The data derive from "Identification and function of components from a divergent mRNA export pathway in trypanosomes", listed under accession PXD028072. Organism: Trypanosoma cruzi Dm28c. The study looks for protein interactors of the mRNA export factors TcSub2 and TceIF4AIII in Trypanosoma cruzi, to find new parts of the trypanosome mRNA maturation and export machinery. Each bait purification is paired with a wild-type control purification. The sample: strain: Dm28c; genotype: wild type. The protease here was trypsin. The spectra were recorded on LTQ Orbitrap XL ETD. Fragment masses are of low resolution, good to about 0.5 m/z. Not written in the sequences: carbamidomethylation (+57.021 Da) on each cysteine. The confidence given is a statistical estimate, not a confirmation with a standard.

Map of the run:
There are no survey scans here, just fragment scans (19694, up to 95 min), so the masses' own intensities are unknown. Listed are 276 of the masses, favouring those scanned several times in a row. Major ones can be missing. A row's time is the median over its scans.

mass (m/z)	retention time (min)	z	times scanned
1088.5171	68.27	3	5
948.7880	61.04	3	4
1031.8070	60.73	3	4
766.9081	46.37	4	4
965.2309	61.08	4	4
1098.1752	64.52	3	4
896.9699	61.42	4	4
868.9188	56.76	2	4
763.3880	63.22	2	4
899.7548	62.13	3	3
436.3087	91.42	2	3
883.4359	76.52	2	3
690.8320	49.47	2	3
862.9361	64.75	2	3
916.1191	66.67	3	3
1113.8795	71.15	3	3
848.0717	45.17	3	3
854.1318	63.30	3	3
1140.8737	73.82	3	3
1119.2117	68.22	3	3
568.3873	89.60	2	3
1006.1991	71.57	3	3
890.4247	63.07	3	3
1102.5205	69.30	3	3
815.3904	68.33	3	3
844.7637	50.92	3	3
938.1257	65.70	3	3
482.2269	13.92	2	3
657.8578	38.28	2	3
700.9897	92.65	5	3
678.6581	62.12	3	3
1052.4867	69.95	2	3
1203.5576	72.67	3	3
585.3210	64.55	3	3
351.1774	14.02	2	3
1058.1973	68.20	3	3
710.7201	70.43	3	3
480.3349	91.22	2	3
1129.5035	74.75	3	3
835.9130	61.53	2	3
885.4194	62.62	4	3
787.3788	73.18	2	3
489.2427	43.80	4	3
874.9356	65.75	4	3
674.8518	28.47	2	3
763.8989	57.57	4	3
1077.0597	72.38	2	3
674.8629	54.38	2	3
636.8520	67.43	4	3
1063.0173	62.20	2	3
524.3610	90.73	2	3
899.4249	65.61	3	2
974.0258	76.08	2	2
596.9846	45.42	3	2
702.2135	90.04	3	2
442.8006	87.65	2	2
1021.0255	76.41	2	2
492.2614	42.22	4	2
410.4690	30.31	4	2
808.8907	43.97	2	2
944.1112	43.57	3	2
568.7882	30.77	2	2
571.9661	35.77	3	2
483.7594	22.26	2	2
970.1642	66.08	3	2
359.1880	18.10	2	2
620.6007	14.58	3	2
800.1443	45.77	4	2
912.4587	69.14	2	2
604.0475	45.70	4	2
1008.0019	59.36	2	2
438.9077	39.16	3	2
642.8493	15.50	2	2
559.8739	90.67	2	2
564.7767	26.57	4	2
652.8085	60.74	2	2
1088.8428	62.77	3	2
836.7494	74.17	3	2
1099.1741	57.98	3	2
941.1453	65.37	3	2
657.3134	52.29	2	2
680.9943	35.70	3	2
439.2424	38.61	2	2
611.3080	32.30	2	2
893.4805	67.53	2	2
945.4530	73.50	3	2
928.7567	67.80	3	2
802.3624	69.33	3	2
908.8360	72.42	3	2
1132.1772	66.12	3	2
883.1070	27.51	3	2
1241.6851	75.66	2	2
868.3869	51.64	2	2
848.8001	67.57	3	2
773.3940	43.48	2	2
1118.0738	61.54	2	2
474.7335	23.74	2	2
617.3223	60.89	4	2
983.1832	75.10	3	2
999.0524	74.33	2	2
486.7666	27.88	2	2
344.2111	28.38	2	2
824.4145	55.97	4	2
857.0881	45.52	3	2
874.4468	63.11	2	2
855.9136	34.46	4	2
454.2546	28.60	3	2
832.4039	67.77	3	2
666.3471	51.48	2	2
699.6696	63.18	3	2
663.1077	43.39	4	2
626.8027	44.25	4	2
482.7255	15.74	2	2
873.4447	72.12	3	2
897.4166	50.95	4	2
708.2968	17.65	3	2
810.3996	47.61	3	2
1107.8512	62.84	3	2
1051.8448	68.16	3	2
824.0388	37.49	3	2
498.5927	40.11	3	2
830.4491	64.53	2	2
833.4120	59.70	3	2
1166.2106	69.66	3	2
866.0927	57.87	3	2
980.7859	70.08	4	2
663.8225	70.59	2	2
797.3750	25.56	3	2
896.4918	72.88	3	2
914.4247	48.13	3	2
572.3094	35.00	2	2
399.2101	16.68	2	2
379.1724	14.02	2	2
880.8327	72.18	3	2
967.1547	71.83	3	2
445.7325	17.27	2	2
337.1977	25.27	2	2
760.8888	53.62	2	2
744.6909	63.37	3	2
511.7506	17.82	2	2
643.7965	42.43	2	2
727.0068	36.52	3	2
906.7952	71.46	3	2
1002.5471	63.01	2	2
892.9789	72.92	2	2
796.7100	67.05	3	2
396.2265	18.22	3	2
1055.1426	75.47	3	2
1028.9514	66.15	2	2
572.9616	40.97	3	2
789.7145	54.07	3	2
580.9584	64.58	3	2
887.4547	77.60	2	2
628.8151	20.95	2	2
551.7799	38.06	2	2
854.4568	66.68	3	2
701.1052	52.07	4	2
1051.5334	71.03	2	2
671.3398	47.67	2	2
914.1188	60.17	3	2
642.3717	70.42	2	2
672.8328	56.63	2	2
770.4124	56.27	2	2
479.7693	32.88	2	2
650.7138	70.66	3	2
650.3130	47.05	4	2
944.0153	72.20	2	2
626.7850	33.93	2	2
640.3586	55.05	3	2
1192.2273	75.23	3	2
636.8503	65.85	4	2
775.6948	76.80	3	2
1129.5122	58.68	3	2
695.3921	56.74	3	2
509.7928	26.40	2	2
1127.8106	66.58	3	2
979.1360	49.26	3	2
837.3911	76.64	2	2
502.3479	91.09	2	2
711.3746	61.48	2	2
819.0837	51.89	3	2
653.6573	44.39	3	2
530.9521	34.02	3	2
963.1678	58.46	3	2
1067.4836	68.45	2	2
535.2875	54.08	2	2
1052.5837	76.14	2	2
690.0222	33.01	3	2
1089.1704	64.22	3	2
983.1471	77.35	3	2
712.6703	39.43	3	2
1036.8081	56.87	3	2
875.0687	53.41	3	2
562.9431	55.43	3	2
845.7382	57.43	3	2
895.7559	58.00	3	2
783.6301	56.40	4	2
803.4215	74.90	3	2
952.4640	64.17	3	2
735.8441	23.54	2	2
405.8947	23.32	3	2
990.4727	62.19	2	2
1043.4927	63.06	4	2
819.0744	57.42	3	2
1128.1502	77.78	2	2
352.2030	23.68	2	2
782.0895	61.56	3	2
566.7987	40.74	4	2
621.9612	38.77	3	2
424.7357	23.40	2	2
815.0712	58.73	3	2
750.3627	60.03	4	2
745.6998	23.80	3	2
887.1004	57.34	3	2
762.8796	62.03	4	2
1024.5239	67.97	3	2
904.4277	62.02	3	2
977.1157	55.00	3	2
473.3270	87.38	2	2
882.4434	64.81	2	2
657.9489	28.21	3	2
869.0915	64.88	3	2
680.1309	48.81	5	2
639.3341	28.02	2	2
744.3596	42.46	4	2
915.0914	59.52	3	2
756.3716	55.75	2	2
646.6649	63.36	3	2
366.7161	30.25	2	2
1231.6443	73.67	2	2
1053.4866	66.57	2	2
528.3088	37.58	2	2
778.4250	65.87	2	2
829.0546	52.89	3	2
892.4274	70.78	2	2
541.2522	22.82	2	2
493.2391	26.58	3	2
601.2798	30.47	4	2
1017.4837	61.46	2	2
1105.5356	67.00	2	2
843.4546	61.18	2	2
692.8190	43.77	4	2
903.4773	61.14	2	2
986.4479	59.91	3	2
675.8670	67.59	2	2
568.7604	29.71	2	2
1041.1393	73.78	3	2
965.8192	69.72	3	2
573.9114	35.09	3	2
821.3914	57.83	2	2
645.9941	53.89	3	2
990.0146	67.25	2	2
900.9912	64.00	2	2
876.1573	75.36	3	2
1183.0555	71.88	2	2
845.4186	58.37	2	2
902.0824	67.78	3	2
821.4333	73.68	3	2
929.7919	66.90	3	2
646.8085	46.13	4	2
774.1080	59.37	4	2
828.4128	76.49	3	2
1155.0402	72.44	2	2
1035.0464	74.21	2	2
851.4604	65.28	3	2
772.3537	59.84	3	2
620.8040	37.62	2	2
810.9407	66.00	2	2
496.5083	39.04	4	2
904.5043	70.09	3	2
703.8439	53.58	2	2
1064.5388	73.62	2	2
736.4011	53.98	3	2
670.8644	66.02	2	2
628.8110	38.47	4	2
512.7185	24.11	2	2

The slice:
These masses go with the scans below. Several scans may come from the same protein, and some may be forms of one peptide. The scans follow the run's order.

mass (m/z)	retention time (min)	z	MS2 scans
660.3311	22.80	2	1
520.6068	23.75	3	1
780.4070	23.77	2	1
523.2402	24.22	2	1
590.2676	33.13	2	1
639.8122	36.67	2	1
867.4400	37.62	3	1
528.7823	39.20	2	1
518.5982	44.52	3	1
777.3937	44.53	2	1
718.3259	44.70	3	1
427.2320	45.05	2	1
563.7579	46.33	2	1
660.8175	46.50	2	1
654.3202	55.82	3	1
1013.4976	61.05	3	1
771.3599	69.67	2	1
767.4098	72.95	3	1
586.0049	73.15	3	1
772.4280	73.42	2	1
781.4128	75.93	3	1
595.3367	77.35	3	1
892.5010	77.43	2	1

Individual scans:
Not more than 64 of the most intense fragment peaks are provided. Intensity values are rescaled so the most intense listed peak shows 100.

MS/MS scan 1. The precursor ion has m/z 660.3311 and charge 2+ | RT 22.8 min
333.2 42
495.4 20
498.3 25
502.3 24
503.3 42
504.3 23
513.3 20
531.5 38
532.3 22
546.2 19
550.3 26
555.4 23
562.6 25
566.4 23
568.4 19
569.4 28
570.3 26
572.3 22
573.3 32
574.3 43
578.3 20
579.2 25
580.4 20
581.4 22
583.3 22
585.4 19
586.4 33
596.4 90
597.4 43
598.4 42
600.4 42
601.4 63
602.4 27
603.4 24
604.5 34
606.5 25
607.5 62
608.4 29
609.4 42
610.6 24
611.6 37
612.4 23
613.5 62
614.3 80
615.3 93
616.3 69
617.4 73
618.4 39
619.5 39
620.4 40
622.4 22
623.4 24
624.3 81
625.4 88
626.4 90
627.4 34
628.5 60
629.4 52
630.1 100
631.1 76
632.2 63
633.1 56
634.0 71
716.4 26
Likeliest peptide: TTAAASTAAAGGGGAGK
Confidence in the match: 90%
Other contenders: n/a
Fragment matches: 503.3 y7 or b6; 574.3 y8; 604.5 b7; 716.4 y10

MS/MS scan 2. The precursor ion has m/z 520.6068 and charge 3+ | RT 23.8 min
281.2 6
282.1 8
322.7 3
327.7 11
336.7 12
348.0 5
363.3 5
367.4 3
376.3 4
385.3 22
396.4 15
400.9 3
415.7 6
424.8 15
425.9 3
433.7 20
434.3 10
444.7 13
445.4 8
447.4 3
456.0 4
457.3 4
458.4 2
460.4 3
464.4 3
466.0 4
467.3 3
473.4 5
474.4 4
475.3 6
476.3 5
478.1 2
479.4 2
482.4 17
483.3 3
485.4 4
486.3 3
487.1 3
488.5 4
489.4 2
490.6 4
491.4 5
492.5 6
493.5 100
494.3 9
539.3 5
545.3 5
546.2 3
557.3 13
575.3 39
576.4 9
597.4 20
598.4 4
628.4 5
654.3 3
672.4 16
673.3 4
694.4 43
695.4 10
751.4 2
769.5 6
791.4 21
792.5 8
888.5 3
Likeliest peptide: KEESTPPPPPPQQK
Confidence in the match: 90%
Other contenders: n/a
Fragment matches: 336.7 b6++; 385.3 b7++ or y3-H2O; 396.4 y7++; 424.8 b8-H2O++; 433.7 b8++; 444.7 y8++; 482.4 b9++; 493.5 y9++; 557.3 b5-H2O; 575.3 b5; 576.4 b5 iso1; 597.4 y5; 598.4 y5 iso1; 672.4 b6; 673.3 b6 iso1; 694.4 y6; 695.4 y6 iso1; 751.4 b7-H2O; 769.5 b7; 791.4 y7; 792.5 y7 iso1; 888.5 y8

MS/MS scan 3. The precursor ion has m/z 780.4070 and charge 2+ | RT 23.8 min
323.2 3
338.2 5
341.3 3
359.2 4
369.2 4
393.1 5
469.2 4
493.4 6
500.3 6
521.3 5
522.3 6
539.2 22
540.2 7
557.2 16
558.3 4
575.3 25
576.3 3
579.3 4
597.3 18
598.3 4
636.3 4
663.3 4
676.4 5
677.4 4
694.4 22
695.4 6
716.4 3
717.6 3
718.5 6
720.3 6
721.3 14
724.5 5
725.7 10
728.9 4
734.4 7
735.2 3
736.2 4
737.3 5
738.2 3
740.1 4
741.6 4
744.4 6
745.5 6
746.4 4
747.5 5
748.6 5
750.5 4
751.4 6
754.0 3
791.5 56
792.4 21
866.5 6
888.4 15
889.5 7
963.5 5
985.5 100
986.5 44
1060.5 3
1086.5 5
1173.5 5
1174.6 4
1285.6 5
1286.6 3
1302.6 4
The same neutral mass as scan 2, at another charge and at about the same time. The peaks in common include that scan's b5, y5, y6, y7 and y8.
Likeliest peptide: KEESTPPPPPPQQK
Confidence in the match: 99%
Other contenders: n/a
Fragment matches: 359.2 a3; 369.2 b3-H2O; 500.3 y4; 557.2 b5-H2O; 575.3 b5; 576.3 b5 iso1; 597.3 y5; 598.3 y5 iso1; 676.4 y6-H2O; 694.4 y6; 695.4 y6 iso1; 716.4 y13++; 751.4 b7-H2O; 791.5 y7; 792.4 y7 iso1; 866.5 b8; 888.4 y8; 889.5 y8 iso1; 963.5 b9; 985.5 y9; 986.5 y9 iso1; 1060.5 b10; 1086.5 y10; 1302.6 y12

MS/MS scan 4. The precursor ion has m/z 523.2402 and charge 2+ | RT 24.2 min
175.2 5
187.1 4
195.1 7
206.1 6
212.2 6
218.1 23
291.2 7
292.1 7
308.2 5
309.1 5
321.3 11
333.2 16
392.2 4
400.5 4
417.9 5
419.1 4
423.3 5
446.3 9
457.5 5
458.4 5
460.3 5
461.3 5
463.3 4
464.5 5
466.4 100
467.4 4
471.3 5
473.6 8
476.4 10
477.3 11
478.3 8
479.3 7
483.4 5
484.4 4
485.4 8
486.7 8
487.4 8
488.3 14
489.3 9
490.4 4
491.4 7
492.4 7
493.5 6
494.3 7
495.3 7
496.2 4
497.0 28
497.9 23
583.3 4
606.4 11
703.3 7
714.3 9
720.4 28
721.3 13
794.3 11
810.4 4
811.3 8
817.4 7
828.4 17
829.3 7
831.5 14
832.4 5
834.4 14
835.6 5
Likeliest peptide: NPNNCLDAK
Confidence in the match: 99%
Other contenders: n/a
Fragment matches: 195.1 b2-NH3; 212.2 b2; 218.1 y2; 308.2 b3-H2O; 309.1 b3-NH3; 333.2 y3; 446.3 y4; 466.4 y8++; 606.4 y5; 703.3 y6-NH3; 720.4 y6; 721.3 y6 iso1; 810.4 b7-H2O; 811.3 b7-NH3; 817.4 y7-NH3; 828.4 b7; 829.3 b7 iso1; 834.4 y7; 835.6 y7 iso1

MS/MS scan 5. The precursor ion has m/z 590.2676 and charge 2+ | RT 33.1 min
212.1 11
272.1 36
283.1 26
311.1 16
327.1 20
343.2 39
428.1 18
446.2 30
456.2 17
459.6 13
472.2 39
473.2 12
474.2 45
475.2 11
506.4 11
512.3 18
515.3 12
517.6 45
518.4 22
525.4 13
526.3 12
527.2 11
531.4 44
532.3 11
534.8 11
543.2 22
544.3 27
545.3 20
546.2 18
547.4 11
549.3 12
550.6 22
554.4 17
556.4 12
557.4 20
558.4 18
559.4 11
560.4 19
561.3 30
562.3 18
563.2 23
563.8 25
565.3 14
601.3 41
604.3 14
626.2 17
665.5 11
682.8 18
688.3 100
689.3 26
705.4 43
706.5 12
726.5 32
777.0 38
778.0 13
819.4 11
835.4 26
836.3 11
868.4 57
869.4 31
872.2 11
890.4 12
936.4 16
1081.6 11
Likeliest peptide: ENTFSEEAPR
Confidence in the match: 99%
Other contenders: n/a
Fragment matches: 272.1 y2; 327.1 b3-H2O; 343.2 y3; 472.2 y4; 473.2 y4 iso1; 474.2 b4-H2O; 561.3 b5-H2O; 601.3 y5; 688.3 y6; 689.3 y6 iso1; 819.4 b7-H2O; 835.4 y7; 836.3 y7 iso1; 890.4 b8-H2O; 936.4 y8

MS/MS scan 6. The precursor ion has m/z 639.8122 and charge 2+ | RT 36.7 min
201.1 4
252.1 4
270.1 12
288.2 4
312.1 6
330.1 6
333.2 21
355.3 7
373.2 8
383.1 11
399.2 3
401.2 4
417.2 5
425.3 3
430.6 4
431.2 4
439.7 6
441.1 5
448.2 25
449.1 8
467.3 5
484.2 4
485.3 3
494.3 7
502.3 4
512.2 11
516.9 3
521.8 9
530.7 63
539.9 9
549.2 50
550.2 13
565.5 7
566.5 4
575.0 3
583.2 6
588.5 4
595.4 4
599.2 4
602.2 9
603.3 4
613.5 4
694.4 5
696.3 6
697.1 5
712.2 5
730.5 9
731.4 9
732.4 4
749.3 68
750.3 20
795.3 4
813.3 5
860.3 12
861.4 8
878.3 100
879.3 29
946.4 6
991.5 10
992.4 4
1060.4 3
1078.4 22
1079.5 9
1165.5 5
Likeliest peptide: LSSIEEATDSAR
Confidence in the match: 99%
Other contenders: n/a
Fragment matches: 201.1 b2; 270.1 b3-H2O; 288.2 b3; 333.2 y3; 373.2 a4; 383.1 b4-H2O; 401.2 b4; 439.7 y8++; 448.2 y4; 449.1 y4 iso1; 502.3 a5; 512.2 b5-H2O; 530.7 y10-H2O++; 539.9 y10++; 549.2 y5; 550.2 y5 iso1; 583.2 y11++; 602.2 y6-H2O; 730.5 b7; 749.3 y7; 750.3 y7 iso1; 813.3 b8-H2O; 860.3 y8-H2O; 878.3 y8; 879.3 y8 iso1; 946.4 b9; 991.5 y9; 992.4 y9 iso1; 1060.4 y10-H2O; 1078.4 y10; 1079.5 y10 iso1; 1165.5 y11

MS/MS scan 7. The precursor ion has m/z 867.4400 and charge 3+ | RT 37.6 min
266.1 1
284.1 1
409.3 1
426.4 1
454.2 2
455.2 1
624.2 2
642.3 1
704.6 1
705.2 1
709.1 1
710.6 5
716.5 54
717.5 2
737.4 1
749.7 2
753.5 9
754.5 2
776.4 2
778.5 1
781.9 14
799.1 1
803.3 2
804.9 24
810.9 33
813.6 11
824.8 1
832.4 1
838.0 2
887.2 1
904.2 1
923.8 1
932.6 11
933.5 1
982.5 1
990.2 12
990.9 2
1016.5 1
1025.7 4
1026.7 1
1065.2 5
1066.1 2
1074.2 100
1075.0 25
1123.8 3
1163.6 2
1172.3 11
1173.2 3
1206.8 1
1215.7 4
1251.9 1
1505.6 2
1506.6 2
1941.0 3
Likeliest peptide: VASPVPADGTTVPTTSQSQASKDVEK
Confidence in the match: 99%
Other contenders: n/a
Fragment matches: 454.2 b5; 716.5 y21+++; 753.5 y14++; 781.9 y23+++; 803.3 y15++; 804.9 y24-H2O+++ or b17++; 810.9 y24+++; 932.6 y18++; 990.2 y19++; 1025.7 y20++; 1065.2 y21-H2O++; 1074.2 y21++; 1123.8 y22++; 1172.3 y23++; 1215.7 y24++; 1505.6 y14; 1506.6 y14 iso1

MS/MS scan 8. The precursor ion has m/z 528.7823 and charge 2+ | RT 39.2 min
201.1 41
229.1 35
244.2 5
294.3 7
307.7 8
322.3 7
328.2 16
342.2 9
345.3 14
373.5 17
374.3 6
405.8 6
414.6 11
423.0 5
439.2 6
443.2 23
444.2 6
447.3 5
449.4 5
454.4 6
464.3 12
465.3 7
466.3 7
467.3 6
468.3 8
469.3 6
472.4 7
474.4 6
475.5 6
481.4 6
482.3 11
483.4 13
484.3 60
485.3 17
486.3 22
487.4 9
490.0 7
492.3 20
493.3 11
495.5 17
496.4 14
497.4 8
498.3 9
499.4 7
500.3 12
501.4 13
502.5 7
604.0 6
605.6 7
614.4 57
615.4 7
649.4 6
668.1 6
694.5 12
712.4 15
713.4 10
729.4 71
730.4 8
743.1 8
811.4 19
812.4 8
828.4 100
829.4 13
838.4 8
Likeliest peptide: DIVDPTAPTK
Confidence in the match: 90%
Other contenders: n/a
Fragment matches: 201.1 a2; 229.1 b2; 307.7 y6++; 328.2 b3; 345.3 y3; 443.2 b4; 444.2 b4 iso1; 500.3 y5-NH3; 614.4 y6; 615.4 y6 iso1; 712.4 b7; 729.4 y7; 730.4 y7 iso1; 828.4 y8; 829.4 y8 iso1

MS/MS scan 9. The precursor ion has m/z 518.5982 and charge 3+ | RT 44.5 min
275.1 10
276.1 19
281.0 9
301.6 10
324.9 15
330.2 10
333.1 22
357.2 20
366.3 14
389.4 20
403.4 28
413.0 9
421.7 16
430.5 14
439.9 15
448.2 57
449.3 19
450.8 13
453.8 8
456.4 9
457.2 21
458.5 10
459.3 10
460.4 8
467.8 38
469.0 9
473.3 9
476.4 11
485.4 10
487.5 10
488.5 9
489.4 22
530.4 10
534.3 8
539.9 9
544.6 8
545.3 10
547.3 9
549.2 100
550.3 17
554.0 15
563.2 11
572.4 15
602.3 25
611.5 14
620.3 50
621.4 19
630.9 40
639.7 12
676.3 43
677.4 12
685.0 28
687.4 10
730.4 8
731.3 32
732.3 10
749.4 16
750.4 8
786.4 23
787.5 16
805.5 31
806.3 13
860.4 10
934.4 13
Compared with scan 6, the neutral mass is about 275.16 Da heavier. The peaks in common include scan 6's y3, y4, y5, y7, y8++ and y10++. Moved by the same mass: scan 6's b3 to 563.2 (b5 here), b4 to 676.3 (b6 here).
Likeliest peptide: FKLSSIEEATDSAR
Confidence in the match: 99%
Other contenders: n/a
Fragment matches: 276.1 b2; 333.1 y3; 403.4 b7++; 439.9 y8++; 448.2 y4; 449.3 y4 iso1; 467.8 b8++; 539.9 y10++; 549.2 y5; 550.3 y5 iso1; 554.0 b10++; 563.2 b5; 611.5 b11++; 620.3 y6; 621.4 y6 iso1; 630.9 y12-H2O++; 676.3 b6; 677.4 b6 iso1; 749.4 y7; 750.4 y7 iso1; 805.5 b7; 806.3 b7 iso1

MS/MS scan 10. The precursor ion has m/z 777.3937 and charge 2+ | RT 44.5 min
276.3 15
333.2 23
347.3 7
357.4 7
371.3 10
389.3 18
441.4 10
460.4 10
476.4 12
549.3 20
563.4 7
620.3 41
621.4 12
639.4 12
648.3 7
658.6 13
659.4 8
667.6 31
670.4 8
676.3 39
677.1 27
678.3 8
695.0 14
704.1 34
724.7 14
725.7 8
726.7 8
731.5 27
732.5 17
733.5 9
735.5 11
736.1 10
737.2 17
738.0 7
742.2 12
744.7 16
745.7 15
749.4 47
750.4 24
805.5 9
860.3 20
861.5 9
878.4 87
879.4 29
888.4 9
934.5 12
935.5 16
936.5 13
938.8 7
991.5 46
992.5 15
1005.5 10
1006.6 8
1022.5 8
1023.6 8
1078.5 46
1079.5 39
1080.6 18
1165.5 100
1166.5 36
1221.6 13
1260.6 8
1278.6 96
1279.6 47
Same neutral mass as scan 9, at another charge and at about the same time. Shared peaks include scan 9's b2, b5, b6, b7, y3, y5, y6 and y7.
Likeliest peptide: FKLSSIEEATDSAR
Confidence in the match: 99%
Other contenders: n/a
Fragment matches: 276.3 b2; 333.2 y3; 371.3 b3-H2O; 389.3 b3; 476.4 b4; 549.3 y5; 563.4 b5; 620.3 y6; 621.4 y6 iso1; 648.3 a6; 676.3 b6; 704.1 y13++; 749.4 y7; 750.4 y7 iso1; 805.5 b7; 878.4 y8; 879.4 y8 iso1; 934.5 b8; 991.5 y9; 992.5 y9 iso1; 1005.5 b9; 1078.5 y10; 1079.5 y10 iso1; 1165.5 y11; 1166.5 y11 iso1; 1221.6 b11; 1260.6 y12-H2O; 1278.6 y12; 1279.6 y12 iso1

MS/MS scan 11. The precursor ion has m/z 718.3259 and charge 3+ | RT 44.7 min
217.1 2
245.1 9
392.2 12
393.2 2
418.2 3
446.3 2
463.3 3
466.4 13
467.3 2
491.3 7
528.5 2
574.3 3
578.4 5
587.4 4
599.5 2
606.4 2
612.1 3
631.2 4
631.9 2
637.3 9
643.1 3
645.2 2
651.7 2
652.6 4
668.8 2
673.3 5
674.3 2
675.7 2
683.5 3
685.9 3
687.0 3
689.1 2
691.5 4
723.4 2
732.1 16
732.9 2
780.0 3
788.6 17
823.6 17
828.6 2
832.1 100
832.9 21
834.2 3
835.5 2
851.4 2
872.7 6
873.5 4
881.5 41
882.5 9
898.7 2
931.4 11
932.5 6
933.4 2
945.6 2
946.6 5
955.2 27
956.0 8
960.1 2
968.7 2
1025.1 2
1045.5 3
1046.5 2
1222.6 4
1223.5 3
Relative to scan 4, the neutral mass is about 1107.49 Da heavier. Recurring here: that scan's y4, y5 and y8++.
Likeliest peptide: DEFVSLCEKNPNNCLDAK
Confidence in the match: 99%
Other contenders: n/a
Fragment matches: 217.1 a2; 245.1 b2; 392.2 b3; 393.2 b3 iso1; 446.3 y4; 466.4 y8++; 491.3 b4; 587.4 y10++; 606.4 y5; 612.1 b10++; 637.3 y16+++; 673.3 b6-H2O; 674.3 b6-H2O iso1; 691.5 b6; 732.1 y12++; 788.6 y13++; 832.1 y14++; 851.4 b7; 881.5 y15++; 931.4 y8; 932.5 y8 iso1; 955.2 y16++; 968.7 b16++; 1045.5 y9; 1046.5 y9 iso1; 1222.6 b10; 1223.5 b10 iso1

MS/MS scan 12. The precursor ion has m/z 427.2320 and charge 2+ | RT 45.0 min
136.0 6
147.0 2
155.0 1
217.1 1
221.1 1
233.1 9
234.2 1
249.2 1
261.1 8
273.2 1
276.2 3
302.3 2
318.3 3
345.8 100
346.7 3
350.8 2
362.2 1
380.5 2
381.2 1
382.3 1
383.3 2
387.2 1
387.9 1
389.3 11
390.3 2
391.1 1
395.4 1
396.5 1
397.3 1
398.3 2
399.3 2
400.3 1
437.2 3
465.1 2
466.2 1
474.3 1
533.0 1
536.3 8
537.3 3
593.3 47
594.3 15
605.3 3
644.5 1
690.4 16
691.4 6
Likeliest peptide: YPGFLTR
Confidence in the match: 99%
Other contenders: n/a
Fragment matches: 233.1 a2; 261.1 b2; 276.2 y2; 318.3 b3; 345.8 y6++; 389.3 y3; 390.3 y3 iso1; 437.2 a4; 465.1 b4; 536.3 y4; 537.3 y4 iso1; 593.3 y5; 594.3 y5 iso1; 690.4 y6; 691.4 y6 iso1

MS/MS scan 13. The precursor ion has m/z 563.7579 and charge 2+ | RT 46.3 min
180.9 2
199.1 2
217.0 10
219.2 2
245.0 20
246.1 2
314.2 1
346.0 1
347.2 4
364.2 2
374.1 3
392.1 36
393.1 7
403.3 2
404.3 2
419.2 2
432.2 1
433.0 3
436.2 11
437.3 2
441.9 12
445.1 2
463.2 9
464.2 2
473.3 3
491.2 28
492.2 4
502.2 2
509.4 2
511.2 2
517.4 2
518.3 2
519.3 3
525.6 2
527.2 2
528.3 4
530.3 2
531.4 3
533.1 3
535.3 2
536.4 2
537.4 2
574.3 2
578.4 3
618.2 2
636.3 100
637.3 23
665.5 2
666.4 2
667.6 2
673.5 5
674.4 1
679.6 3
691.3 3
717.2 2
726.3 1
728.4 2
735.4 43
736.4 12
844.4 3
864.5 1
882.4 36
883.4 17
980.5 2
Relative to scan 11, the neutral mass is about 1026.45 Da lighter. Shared peaks include that scan's b2, b3, b4 and b6. Moved by the same mass, divided by the ion's charge: scan 11's y16++ to 441.9 (y7++ here).
Likeliest peptide: DEFVSLCEK
Confidence in the match: 99%
Other contenders: n/a
Fragment matches: 217.0 a2; 245.0 b2; 364.2 a3; 374.1 b3-H2O; 392.1 b3; 393.1 b3 iso1; 436.2 y3; 437.3 y3 iso1; 441.9 y7++; 463.2 a4; 473.3 b4-H2O; 491.2 b4; 492.2 b4 iso1; 531.4 y4-H2O; 578.4 b5; 618.2 y5-H2O; 636.3 y5; 637.3 y5 iso1; 673.5 b6-H2O; 674.4 b6-H2O iso1; 691.3 b6; 735.4 y6; 736.4 y6 iso1; 882.4 y7; 883.4 y7 iso1

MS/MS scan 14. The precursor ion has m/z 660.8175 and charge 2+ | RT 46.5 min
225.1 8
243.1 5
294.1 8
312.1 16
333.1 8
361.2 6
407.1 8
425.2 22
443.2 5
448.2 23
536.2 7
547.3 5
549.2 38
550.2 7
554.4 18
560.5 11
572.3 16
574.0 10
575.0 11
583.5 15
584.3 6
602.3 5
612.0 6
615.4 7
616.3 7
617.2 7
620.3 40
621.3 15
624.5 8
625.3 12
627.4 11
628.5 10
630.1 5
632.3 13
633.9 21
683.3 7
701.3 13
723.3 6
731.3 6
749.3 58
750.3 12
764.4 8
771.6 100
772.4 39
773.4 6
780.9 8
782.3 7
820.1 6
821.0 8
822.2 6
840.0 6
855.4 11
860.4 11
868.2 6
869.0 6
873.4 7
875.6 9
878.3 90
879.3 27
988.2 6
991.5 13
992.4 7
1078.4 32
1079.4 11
Relative to scan 6, this peptide measures about 42.01 Da heavier. The peaks in common include that scan's y3, y4, y5, y7, y8, y9, y10 and y11++. Shifted by that mass: scan 6's b2 to 243.1, b4 to 443.2.
Likeliest peptide: (+42.01)-LSSIEEATDSAR
Confidence in the match: 85%
Other contenders: n/a
Fragment matches: 225.1 b2-H2O; 243.1 b2; 312.1 b3-H2O; 333.1 y3; 425.2 b4-H2O; 443.2 b4; 448.2 y4; 549.2 y5; 550.2 y5 iso1; 572.3 b5; 583.5 y11++; 602.3 y6-H2O; 620.3 y6; 621.3 y6 iso1; 683.3 b6-H2O; 701.3 b6; 731.3 y7-H2O; 749.3 y7; 750.3 y7 iso1; 855.4 b8-H2O; 860.4 y8-H2O; 873.4 b8; 878.3 y8; 879.3 y8 iso1; 991.5 y9; 992.4 y9 iso1; 1078.4 y10; 1079.4 y10 iso1

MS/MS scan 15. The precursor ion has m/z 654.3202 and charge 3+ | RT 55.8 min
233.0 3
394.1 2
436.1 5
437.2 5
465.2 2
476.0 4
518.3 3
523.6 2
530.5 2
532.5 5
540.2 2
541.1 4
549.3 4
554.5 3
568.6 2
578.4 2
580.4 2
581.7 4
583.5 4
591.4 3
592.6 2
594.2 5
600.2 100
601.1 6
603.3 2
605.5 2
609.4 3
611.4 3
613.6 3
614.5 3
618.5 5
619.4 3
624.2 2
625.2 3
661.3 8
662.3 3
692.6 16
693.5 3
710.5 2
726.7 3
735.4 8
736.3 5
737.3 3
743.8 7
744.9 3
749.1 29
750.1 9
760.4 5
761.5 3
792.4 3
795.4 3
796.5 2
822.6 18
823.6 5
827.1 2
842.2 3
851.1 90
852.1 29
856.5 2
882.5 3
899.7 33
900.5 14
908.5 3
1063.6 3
Compared with scan 13, the neutral mass is about 834.44 Da heavier. Recurring here: that scan's y3, y6 and y7.
Likeliest peptide: YPGFLTRDEFVSLCEK
Confidence in the match: 99%
Other contenders: n/a
Fragment matches: 436.1 y3; 465.2 b4; 476.0 b8++; 549.3 y4; 578.4 b5; 600.2 y15+++; 661.3 b6-H2O; 662.3 b6-H2O iso1; 692.6 y11++; 735.4 y6; 749.1 y12++; 822.6 y13++; 851.1 y14++; 882.5 y7; 899.7 y15++

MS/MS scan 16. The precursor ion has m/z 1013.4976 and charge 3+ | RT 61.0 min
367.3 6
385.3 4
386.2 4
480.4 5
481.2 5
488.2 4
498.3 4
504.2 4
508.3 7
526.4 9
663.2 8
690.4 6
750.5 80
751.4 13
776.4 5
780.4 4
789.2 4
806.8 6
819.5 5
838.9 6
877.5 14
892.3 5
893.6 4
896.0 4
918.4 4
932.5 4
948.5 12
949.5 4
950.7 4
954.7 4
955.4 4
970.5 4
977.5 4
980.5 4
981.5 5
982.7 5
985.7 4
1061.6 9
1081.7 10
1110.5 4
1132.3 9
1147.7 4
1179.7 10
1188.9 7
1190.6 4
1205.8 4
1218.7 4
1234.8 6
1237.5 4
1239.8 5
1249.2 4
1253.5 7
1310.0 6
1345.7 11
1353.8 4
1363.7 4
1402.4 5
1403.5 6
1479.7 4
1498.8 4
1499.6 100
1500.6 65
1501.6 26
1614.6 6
Likeliest peptide: EPAHGIMEQIEQPVSTTELATIENATTK
Confidence in the match: 90%
Other contenders: n/a
Fragment matches: 663.2 y6; 776.4 y7; 780.4 b14++; 877.5 y8; 948.5 y9; 949.5 y9 iso1; 1061.6 y10; 1081.7 b20++; 1132.3 b21++; 1179.7 b22-H2O++; 1188.9 b22++; 1190.6 y11; 1345.7 b25++ or b12-H2O; 1363.7 b12; 1479.7 y14

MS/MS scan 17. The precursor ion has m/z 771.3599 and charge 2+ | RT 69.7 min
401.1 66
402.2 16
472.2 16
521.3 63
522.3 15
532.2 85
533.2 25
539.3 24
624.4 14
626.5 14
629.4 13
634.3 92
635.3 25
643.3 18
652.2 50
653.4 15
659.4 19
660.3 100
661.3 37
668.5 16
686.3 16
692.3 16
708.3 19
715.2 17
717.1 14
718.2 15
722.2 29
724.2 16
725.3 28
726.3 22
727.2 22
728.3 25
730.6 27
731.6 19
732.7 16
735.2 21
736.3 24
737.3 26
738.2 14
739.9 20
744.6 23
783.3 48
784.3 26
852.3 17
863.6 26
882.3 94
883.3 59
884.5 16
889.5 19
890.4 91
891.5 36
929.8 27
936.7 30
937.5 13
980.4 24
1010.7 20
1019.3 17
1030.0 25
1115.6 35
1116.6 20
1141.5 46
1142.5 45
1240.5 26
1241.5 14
Likeliest peptide: (-17.03)-QYYTLMVQMPER
Confidence in the match: 99%
Other contenders: n/a
Fragment matches: 401.1 y3; 402.2 y3 iso1; 532.2 y4; 533.2 y4 iso1; 539.3 b4; 634.3 y10++ or b5-H2O; 652.2 b5; 653.4 b5 iso1; 660.3 y5; 661.3 y5 iso1; 783.3 b6; 784.3 b6 iso1; 882.3 b7; 883.3 b7 iso1; 890.4 y7; 891.5 y7 iso1; 1141.5 b9

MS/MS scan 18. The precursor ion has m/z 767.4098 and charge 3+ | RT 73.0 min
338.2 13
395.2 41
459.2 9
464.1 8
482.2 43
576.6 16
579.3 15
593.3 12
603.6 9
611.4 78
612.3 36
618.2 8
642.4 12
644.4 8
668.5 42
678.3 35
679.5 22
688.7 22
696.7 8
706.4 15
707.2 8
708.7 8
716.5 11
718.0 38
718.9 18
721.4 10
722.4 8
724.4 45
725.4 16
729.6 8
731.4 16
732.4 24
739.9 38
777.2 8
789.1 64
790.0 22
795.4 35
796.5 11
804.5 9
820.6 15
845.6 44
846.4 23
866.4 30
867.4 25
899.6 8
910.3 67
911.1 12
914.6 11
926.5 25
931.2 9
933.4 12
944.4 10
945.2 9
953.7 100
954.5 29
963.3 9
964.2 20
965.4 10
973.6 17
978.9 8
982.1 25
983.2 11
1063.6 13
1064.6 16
Likeliest peptide: DDGEKVIPPSLALVAALESGYR
Confidence in the match: 99%
Other contenders: n/a
Fragment matches: 338.2 y2; 395.2 y3; 482.2 y4; 576.6 b11++; 593.3 y5-H2O; 611.4 y5; 612.3 y5 iso1; 644.4 b6; 668.5 b13++; 706.4 y6-H2O; 707.2 y6-H2O iso1; 718.0 b14++; 724.4 y6; 725.4 y6 iso1; 789.1 b16++; 795.4 y7; 796.5 y7 iso1; 845.6 b17++; 866.4 y8; 910.3 b18++; 953.7 b19++; 982.1 b20++; 1063.6 b21++

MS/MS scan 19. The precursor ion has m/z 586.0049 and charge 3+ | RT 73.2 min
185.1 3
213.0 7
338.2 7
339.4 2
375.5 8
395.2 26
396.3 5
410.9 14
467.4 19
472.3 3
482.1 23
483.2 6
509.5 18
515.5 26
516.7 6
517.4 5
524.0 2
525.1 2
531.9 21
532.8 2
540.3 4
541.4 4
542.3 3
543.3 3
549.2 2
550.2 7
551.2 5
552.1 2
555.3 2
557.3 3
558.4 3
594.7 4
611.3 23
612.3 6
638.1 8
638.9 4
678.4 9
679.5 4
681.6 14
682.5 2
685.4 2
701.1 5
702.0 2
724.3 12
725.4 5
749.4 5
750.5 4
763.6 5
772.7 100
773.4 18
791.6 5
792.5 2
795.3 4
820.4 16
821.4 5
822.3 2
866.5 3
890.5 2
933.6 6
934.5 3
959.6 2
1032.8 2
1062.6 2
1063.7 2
Compared with scan 18, this peptide measures about 544.21 Da lighter. Recurring here: scan 18's y2, y3, y4, y5, y6, y7 and y8. Shifted by that mass, divided by the ion's charge: that scan's b18++ to 638.1 (b13++ here), b19++ to 681.6 (b14++ here).
Likeliest peptide: VIPPSLALVAALESGYR
Confidence in the match: 99%
Other contenders: n/a
Fragment matches: 185.1 a2; 338.2 y2; 395.2 y3; 482.1 y4; 611.3 y5; 612.3 y5 iso1; 638.1 b13++; 678.4 b7; 679.5 b7 iso1; 681.6 b14++; 724.3 y6; 725.4 y6 iso1; 772.7 y15++; 795.3 y7; 820.4 y16-NH3++ or y16-H2O++; 866.5 y8; 890.5 b9; 1032.8 b11

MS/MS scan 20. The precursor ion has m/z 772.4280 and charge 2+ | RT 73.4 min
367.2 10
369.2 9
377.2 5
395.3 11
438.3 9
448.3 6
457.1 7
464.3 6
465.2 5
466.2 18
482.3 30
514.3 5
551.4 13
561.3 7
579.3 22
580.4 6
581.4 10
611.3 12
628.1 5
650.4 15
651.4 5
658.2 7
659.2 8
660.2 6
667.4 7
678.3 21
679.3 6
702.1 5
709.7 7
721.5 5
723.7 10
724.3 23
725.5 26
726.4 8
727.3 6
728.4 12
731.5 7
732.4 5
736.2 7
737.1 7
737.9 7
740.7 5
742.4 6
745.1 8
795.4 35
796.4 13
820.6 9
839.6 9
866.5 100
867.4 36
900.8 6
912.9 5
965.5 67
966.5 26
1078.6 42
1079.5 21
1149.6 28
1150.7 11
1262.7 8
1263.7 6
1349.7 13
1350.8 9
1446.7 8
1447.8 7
Compared with scan 19, this peptide measures about 212.15 Da lighter. Shared peaks include scan 19's y4, y5, y6, y7 and y8. Moved by the same mass: that scan's b7 to 466.2 (b5 here), b9 to 678.3 (b7 here), b11 to 820.6 (b9 here).
Likeliest peptide: PPSLALVAALESGYR
Confidence in the match: 99%
Other contenders: n/a
Fragment matches: 367.2 a4; 395.3 b4 or y3; 438.3 a5; 448.3 b5-H2O; 464.3 y4-H2O; 466.2 b5; 482.3 y4; 551.4 a6; 561.3 b6-H2O; 579.3 b6; 580.4 b6 iso1; 611.3 y5; 650.4 a7; 678.3 b7; 679.3 b7 iso1; 721.5 a8; 724.3 y6; 731.5 b8-H2O; 795.4 y7; 796.4 y7 iso1; 820.6 b9; 866.5 y8; 867.4 y8 iso1; 965.5 y9; 966.5 y9 iso1; 1078.6 y10; 1079.5 y10 iso1; 1149.6 y11 or b12; 1262.7 y12; 1263.7 y12 iso1; 1349.7 y13; 1350.8 y13 iso1; 1446.7 y14; 1447.8 y14 iso1

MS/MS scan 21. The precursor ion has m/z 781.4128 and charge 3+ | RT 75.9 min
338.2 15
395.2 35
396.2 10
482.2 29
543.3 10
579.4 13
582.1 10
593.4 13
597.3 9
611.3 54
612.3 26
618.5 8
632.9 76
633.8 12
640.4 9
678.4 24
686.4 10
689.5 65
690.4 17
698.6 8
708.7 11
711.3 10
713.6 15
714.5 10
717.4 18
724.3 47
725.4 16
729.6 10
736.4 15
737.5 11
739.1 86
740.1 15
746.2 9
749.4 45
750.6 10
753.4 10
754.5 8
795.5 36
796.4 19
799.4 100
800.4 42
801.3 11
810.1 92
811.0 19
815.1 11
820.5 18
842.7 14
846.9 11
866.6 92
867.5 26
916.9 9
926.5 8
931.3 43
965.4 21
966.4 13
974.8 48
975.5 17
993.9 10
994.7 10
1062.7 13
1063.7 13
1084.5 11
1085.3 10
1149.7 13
Relative to scan 18, this peptide measures about 42.01 Da heavier. Recurring here: that scan's y2, y3, y4, y5, y6 and y7. Shifted by that mass, divided by the ion's charge: that scan's b6 to 686.4, b11++ to 597.3, b13++ to 689.5, b14++ to 739.1, b16++ to 810.1.
Likeliest peptide: (+42.01)-DDGEKVIPPSLALVAALESGYR
Confidence in the match: 70%
Other contenders: n/a
Fragment matches: 338.2 y2; 395.2 y3; 396.2 y3 iso1; 482.2 y4; 597.3 b11++; 611.3 y5; 612.3 y5 iso1; 632.9 b12++; 686.4 b6; 689.5 b13++; 724.3 y6; 725.4 y6 iso1; 739.1 b14++; 795.5 y7; 796.4 y7 iso1; 799.4 b7; 800.4 b7 iso1; 810.1 b16++; 866.6 b17++; 931.3 b18++; 974.8 b19++; 975.5 b9-H2O; 1084.5 b21++; 1149.7 y11

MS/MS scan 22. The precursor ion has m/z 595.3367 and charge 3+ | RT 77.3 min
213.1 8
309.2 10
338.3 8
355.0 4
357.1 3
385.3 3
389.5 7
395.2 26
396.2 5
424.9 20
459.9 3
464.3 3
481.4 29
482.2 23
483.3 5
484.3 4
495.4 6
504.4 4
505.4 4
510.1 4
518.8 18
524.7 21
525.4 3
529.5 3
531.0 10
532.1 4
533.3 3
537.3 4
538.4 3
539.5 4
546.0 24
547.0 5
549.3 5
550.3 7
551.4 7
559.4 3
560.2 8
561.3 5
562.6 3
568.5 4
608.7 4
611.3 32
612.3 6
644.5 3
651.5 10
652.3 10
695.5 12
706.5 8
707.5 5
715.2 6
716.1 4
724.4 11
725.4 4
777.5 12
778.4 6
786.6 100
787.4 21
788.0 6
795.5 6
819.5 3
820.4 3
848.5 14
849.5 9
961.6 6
Compared with scan 19, the neutral mass is about 28.00 Da heavier. Recurring here: that scan's y2, y3, y4, y5, y6 and y7. Shifted by that mass, divided by the ion's charge: scan 19's b7 to 706.5, b13++ to 652.3, b14++ to 695.5, y15++ to 786.6.
Likeliest peptide: VIPPS(+27.99)LALVAALESGYR
Confidence in the match: 80%
Other contenders: n/a
Fragment matches: 213.1 b2; 338.3 y2; 395.2 y3; 396.2 y3 iso1; 424.9 y8-H2O++; 459.9 b9++; 482.2 y4; 495.4 b10++; 504.4 b5-H2O; 531.0 b11++ or y10-H2O++; 611.3 y5; 612.3 y5 iso1; 652.3 b13++; 695.5 b14++; 706.5 b7; 707.5 b7 iso1; 724.4 y6; 725.4 y6 iso1; 777.5 y15-H2O++ or y7-H2O; 786.6 y15++; 795.5 y7; 819.5 b8; 848.5 y8-H2O; 849.5 y8-H2O iso1

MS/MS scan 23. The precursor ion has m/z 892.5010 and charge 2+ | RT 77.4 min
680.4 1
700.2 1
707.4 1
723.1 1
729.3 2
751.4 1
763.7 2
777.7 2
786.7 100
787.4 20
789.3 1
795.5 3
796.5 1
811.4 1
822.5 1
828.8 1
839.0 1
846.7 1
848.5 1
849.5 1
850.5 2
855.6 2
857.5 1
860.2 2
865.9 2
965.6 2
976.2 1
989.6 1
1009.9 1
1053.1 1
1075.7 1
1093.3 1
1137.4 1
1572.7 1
Likeliest peptide: unknown

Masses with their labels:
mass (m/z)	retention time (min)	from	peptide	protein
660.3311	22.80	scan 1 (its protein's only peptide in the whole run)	TTAAASTAAAGGGGAGK	Tyrosine specific protein phosphatase (V5BGF8) (rests on one peptide)
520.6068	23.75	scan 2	KEESTPPPPPPQQK	a variant or close relative of Putative I/6 autoantigen (A0A2V2V2Z7)
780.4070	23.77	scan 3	KEESTPPPPPPQQK	a variant or close relative of Putative I/6 autoantigen (A0A2V2V2Z7)
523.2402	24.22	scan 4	NPNNCLDAK	Putative I/6 autoantigen (A0A2V2V2Z7)
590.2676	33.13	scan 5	ENTFSEEAPR	NTF2 domain-containing protein (V5BLZ3)
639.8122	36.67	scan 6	LSSIEEATDSAR	Putative I/6 autoantigen (A0A2V2V2Z7)
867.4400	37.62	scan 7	VASPVPADGTTVPTTSQSQASKDVEK	NTF2 domain-containing protein (V5BLZ3)
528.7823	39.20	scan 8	DIVDPTAPTK	NTF2 domain-containing protein (V5BLZ3)
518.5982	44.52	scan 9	FKLSSIEEATDSAR	Putative I/6 autoantigen (A0A2V2V2Z7)
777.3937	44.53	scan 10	FKLSSIEEATDSAR	Putative I/6 autoantigen (A0A2V2V2Z7)
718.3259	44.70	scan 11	DEFVSLCEKNPNNCLDAK	Putative I/6 autoantigen (A0A2V2V2Z7)
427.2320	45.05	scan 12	YPGFLTR	Putative I/6 autoantigen (A0A2V2V2Z7)
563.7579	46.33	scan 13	DEFVSLCEK	Putative I/6 autoantigen (A0A2V2V2Z7)
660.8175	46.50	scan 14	(+42.01)-LSSIEEATDSAR	Putative I/6 autoantigen (A0A2V2V2Z7)
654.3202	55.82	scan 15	YPGFLTRDEFVSLCEK	Putative I/6 autoantigen (A0A2V2V2Z7)
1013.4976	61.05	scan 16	EPAHGIMEQIEQPVSTTELATIENATTK	NTF2 domain-containing protein (V5BLZ3)
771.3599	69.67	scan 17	(-17.03)-QYYTLMVQMPER	NTF2 domain-containing protein (V5BLZ3)
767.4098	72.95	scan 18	DDGEKVIPPSLALVAALESGYR	Putative I/6 autoantigen (A0A2V2V2Z7)
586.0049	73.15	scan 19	VIPPSLALVAALESGYR	Putative I/6 autoantigen (A0A2V2V2Z7)
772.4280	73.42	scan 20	PPSLALVAALESGYR	Putative I/6 autoantigen (A0A2V2V2Z7)
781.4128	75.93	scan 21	(+42.01)-DDGEKVIPPSLALVAALESGYR (uncertain)	Putative I/6 autoantigen (A0A2V2V2Z7), if the peptide is right
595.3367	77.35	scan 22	VIPPS(+27.99)LALVAALESGYR (uncertain)	Putative I/6 autoantigen (A0A2V2V2Z7), if the peptide is right
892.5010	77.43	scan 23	unknown	-

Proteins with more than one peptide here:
- Scans 2, 3, 4, 6, 9, 10, 11, 12, 13, 14, 15, 18, 19 and 20: 11 peptides of Putative I/6 autoantigen (C4B63_49g56, A0A2V2V2Z7) or of its close relatives. Scans 21 and 22 may belong here too.
- Scans 5, 7, 8, 16 and 17: 5 peptides of NTF2 domain-containing protein (TCDM_02323, V5BLZ3). These scans cover residues 18-29, 126-135, 148-175, 192-217 and 371-380 of its 460 residues.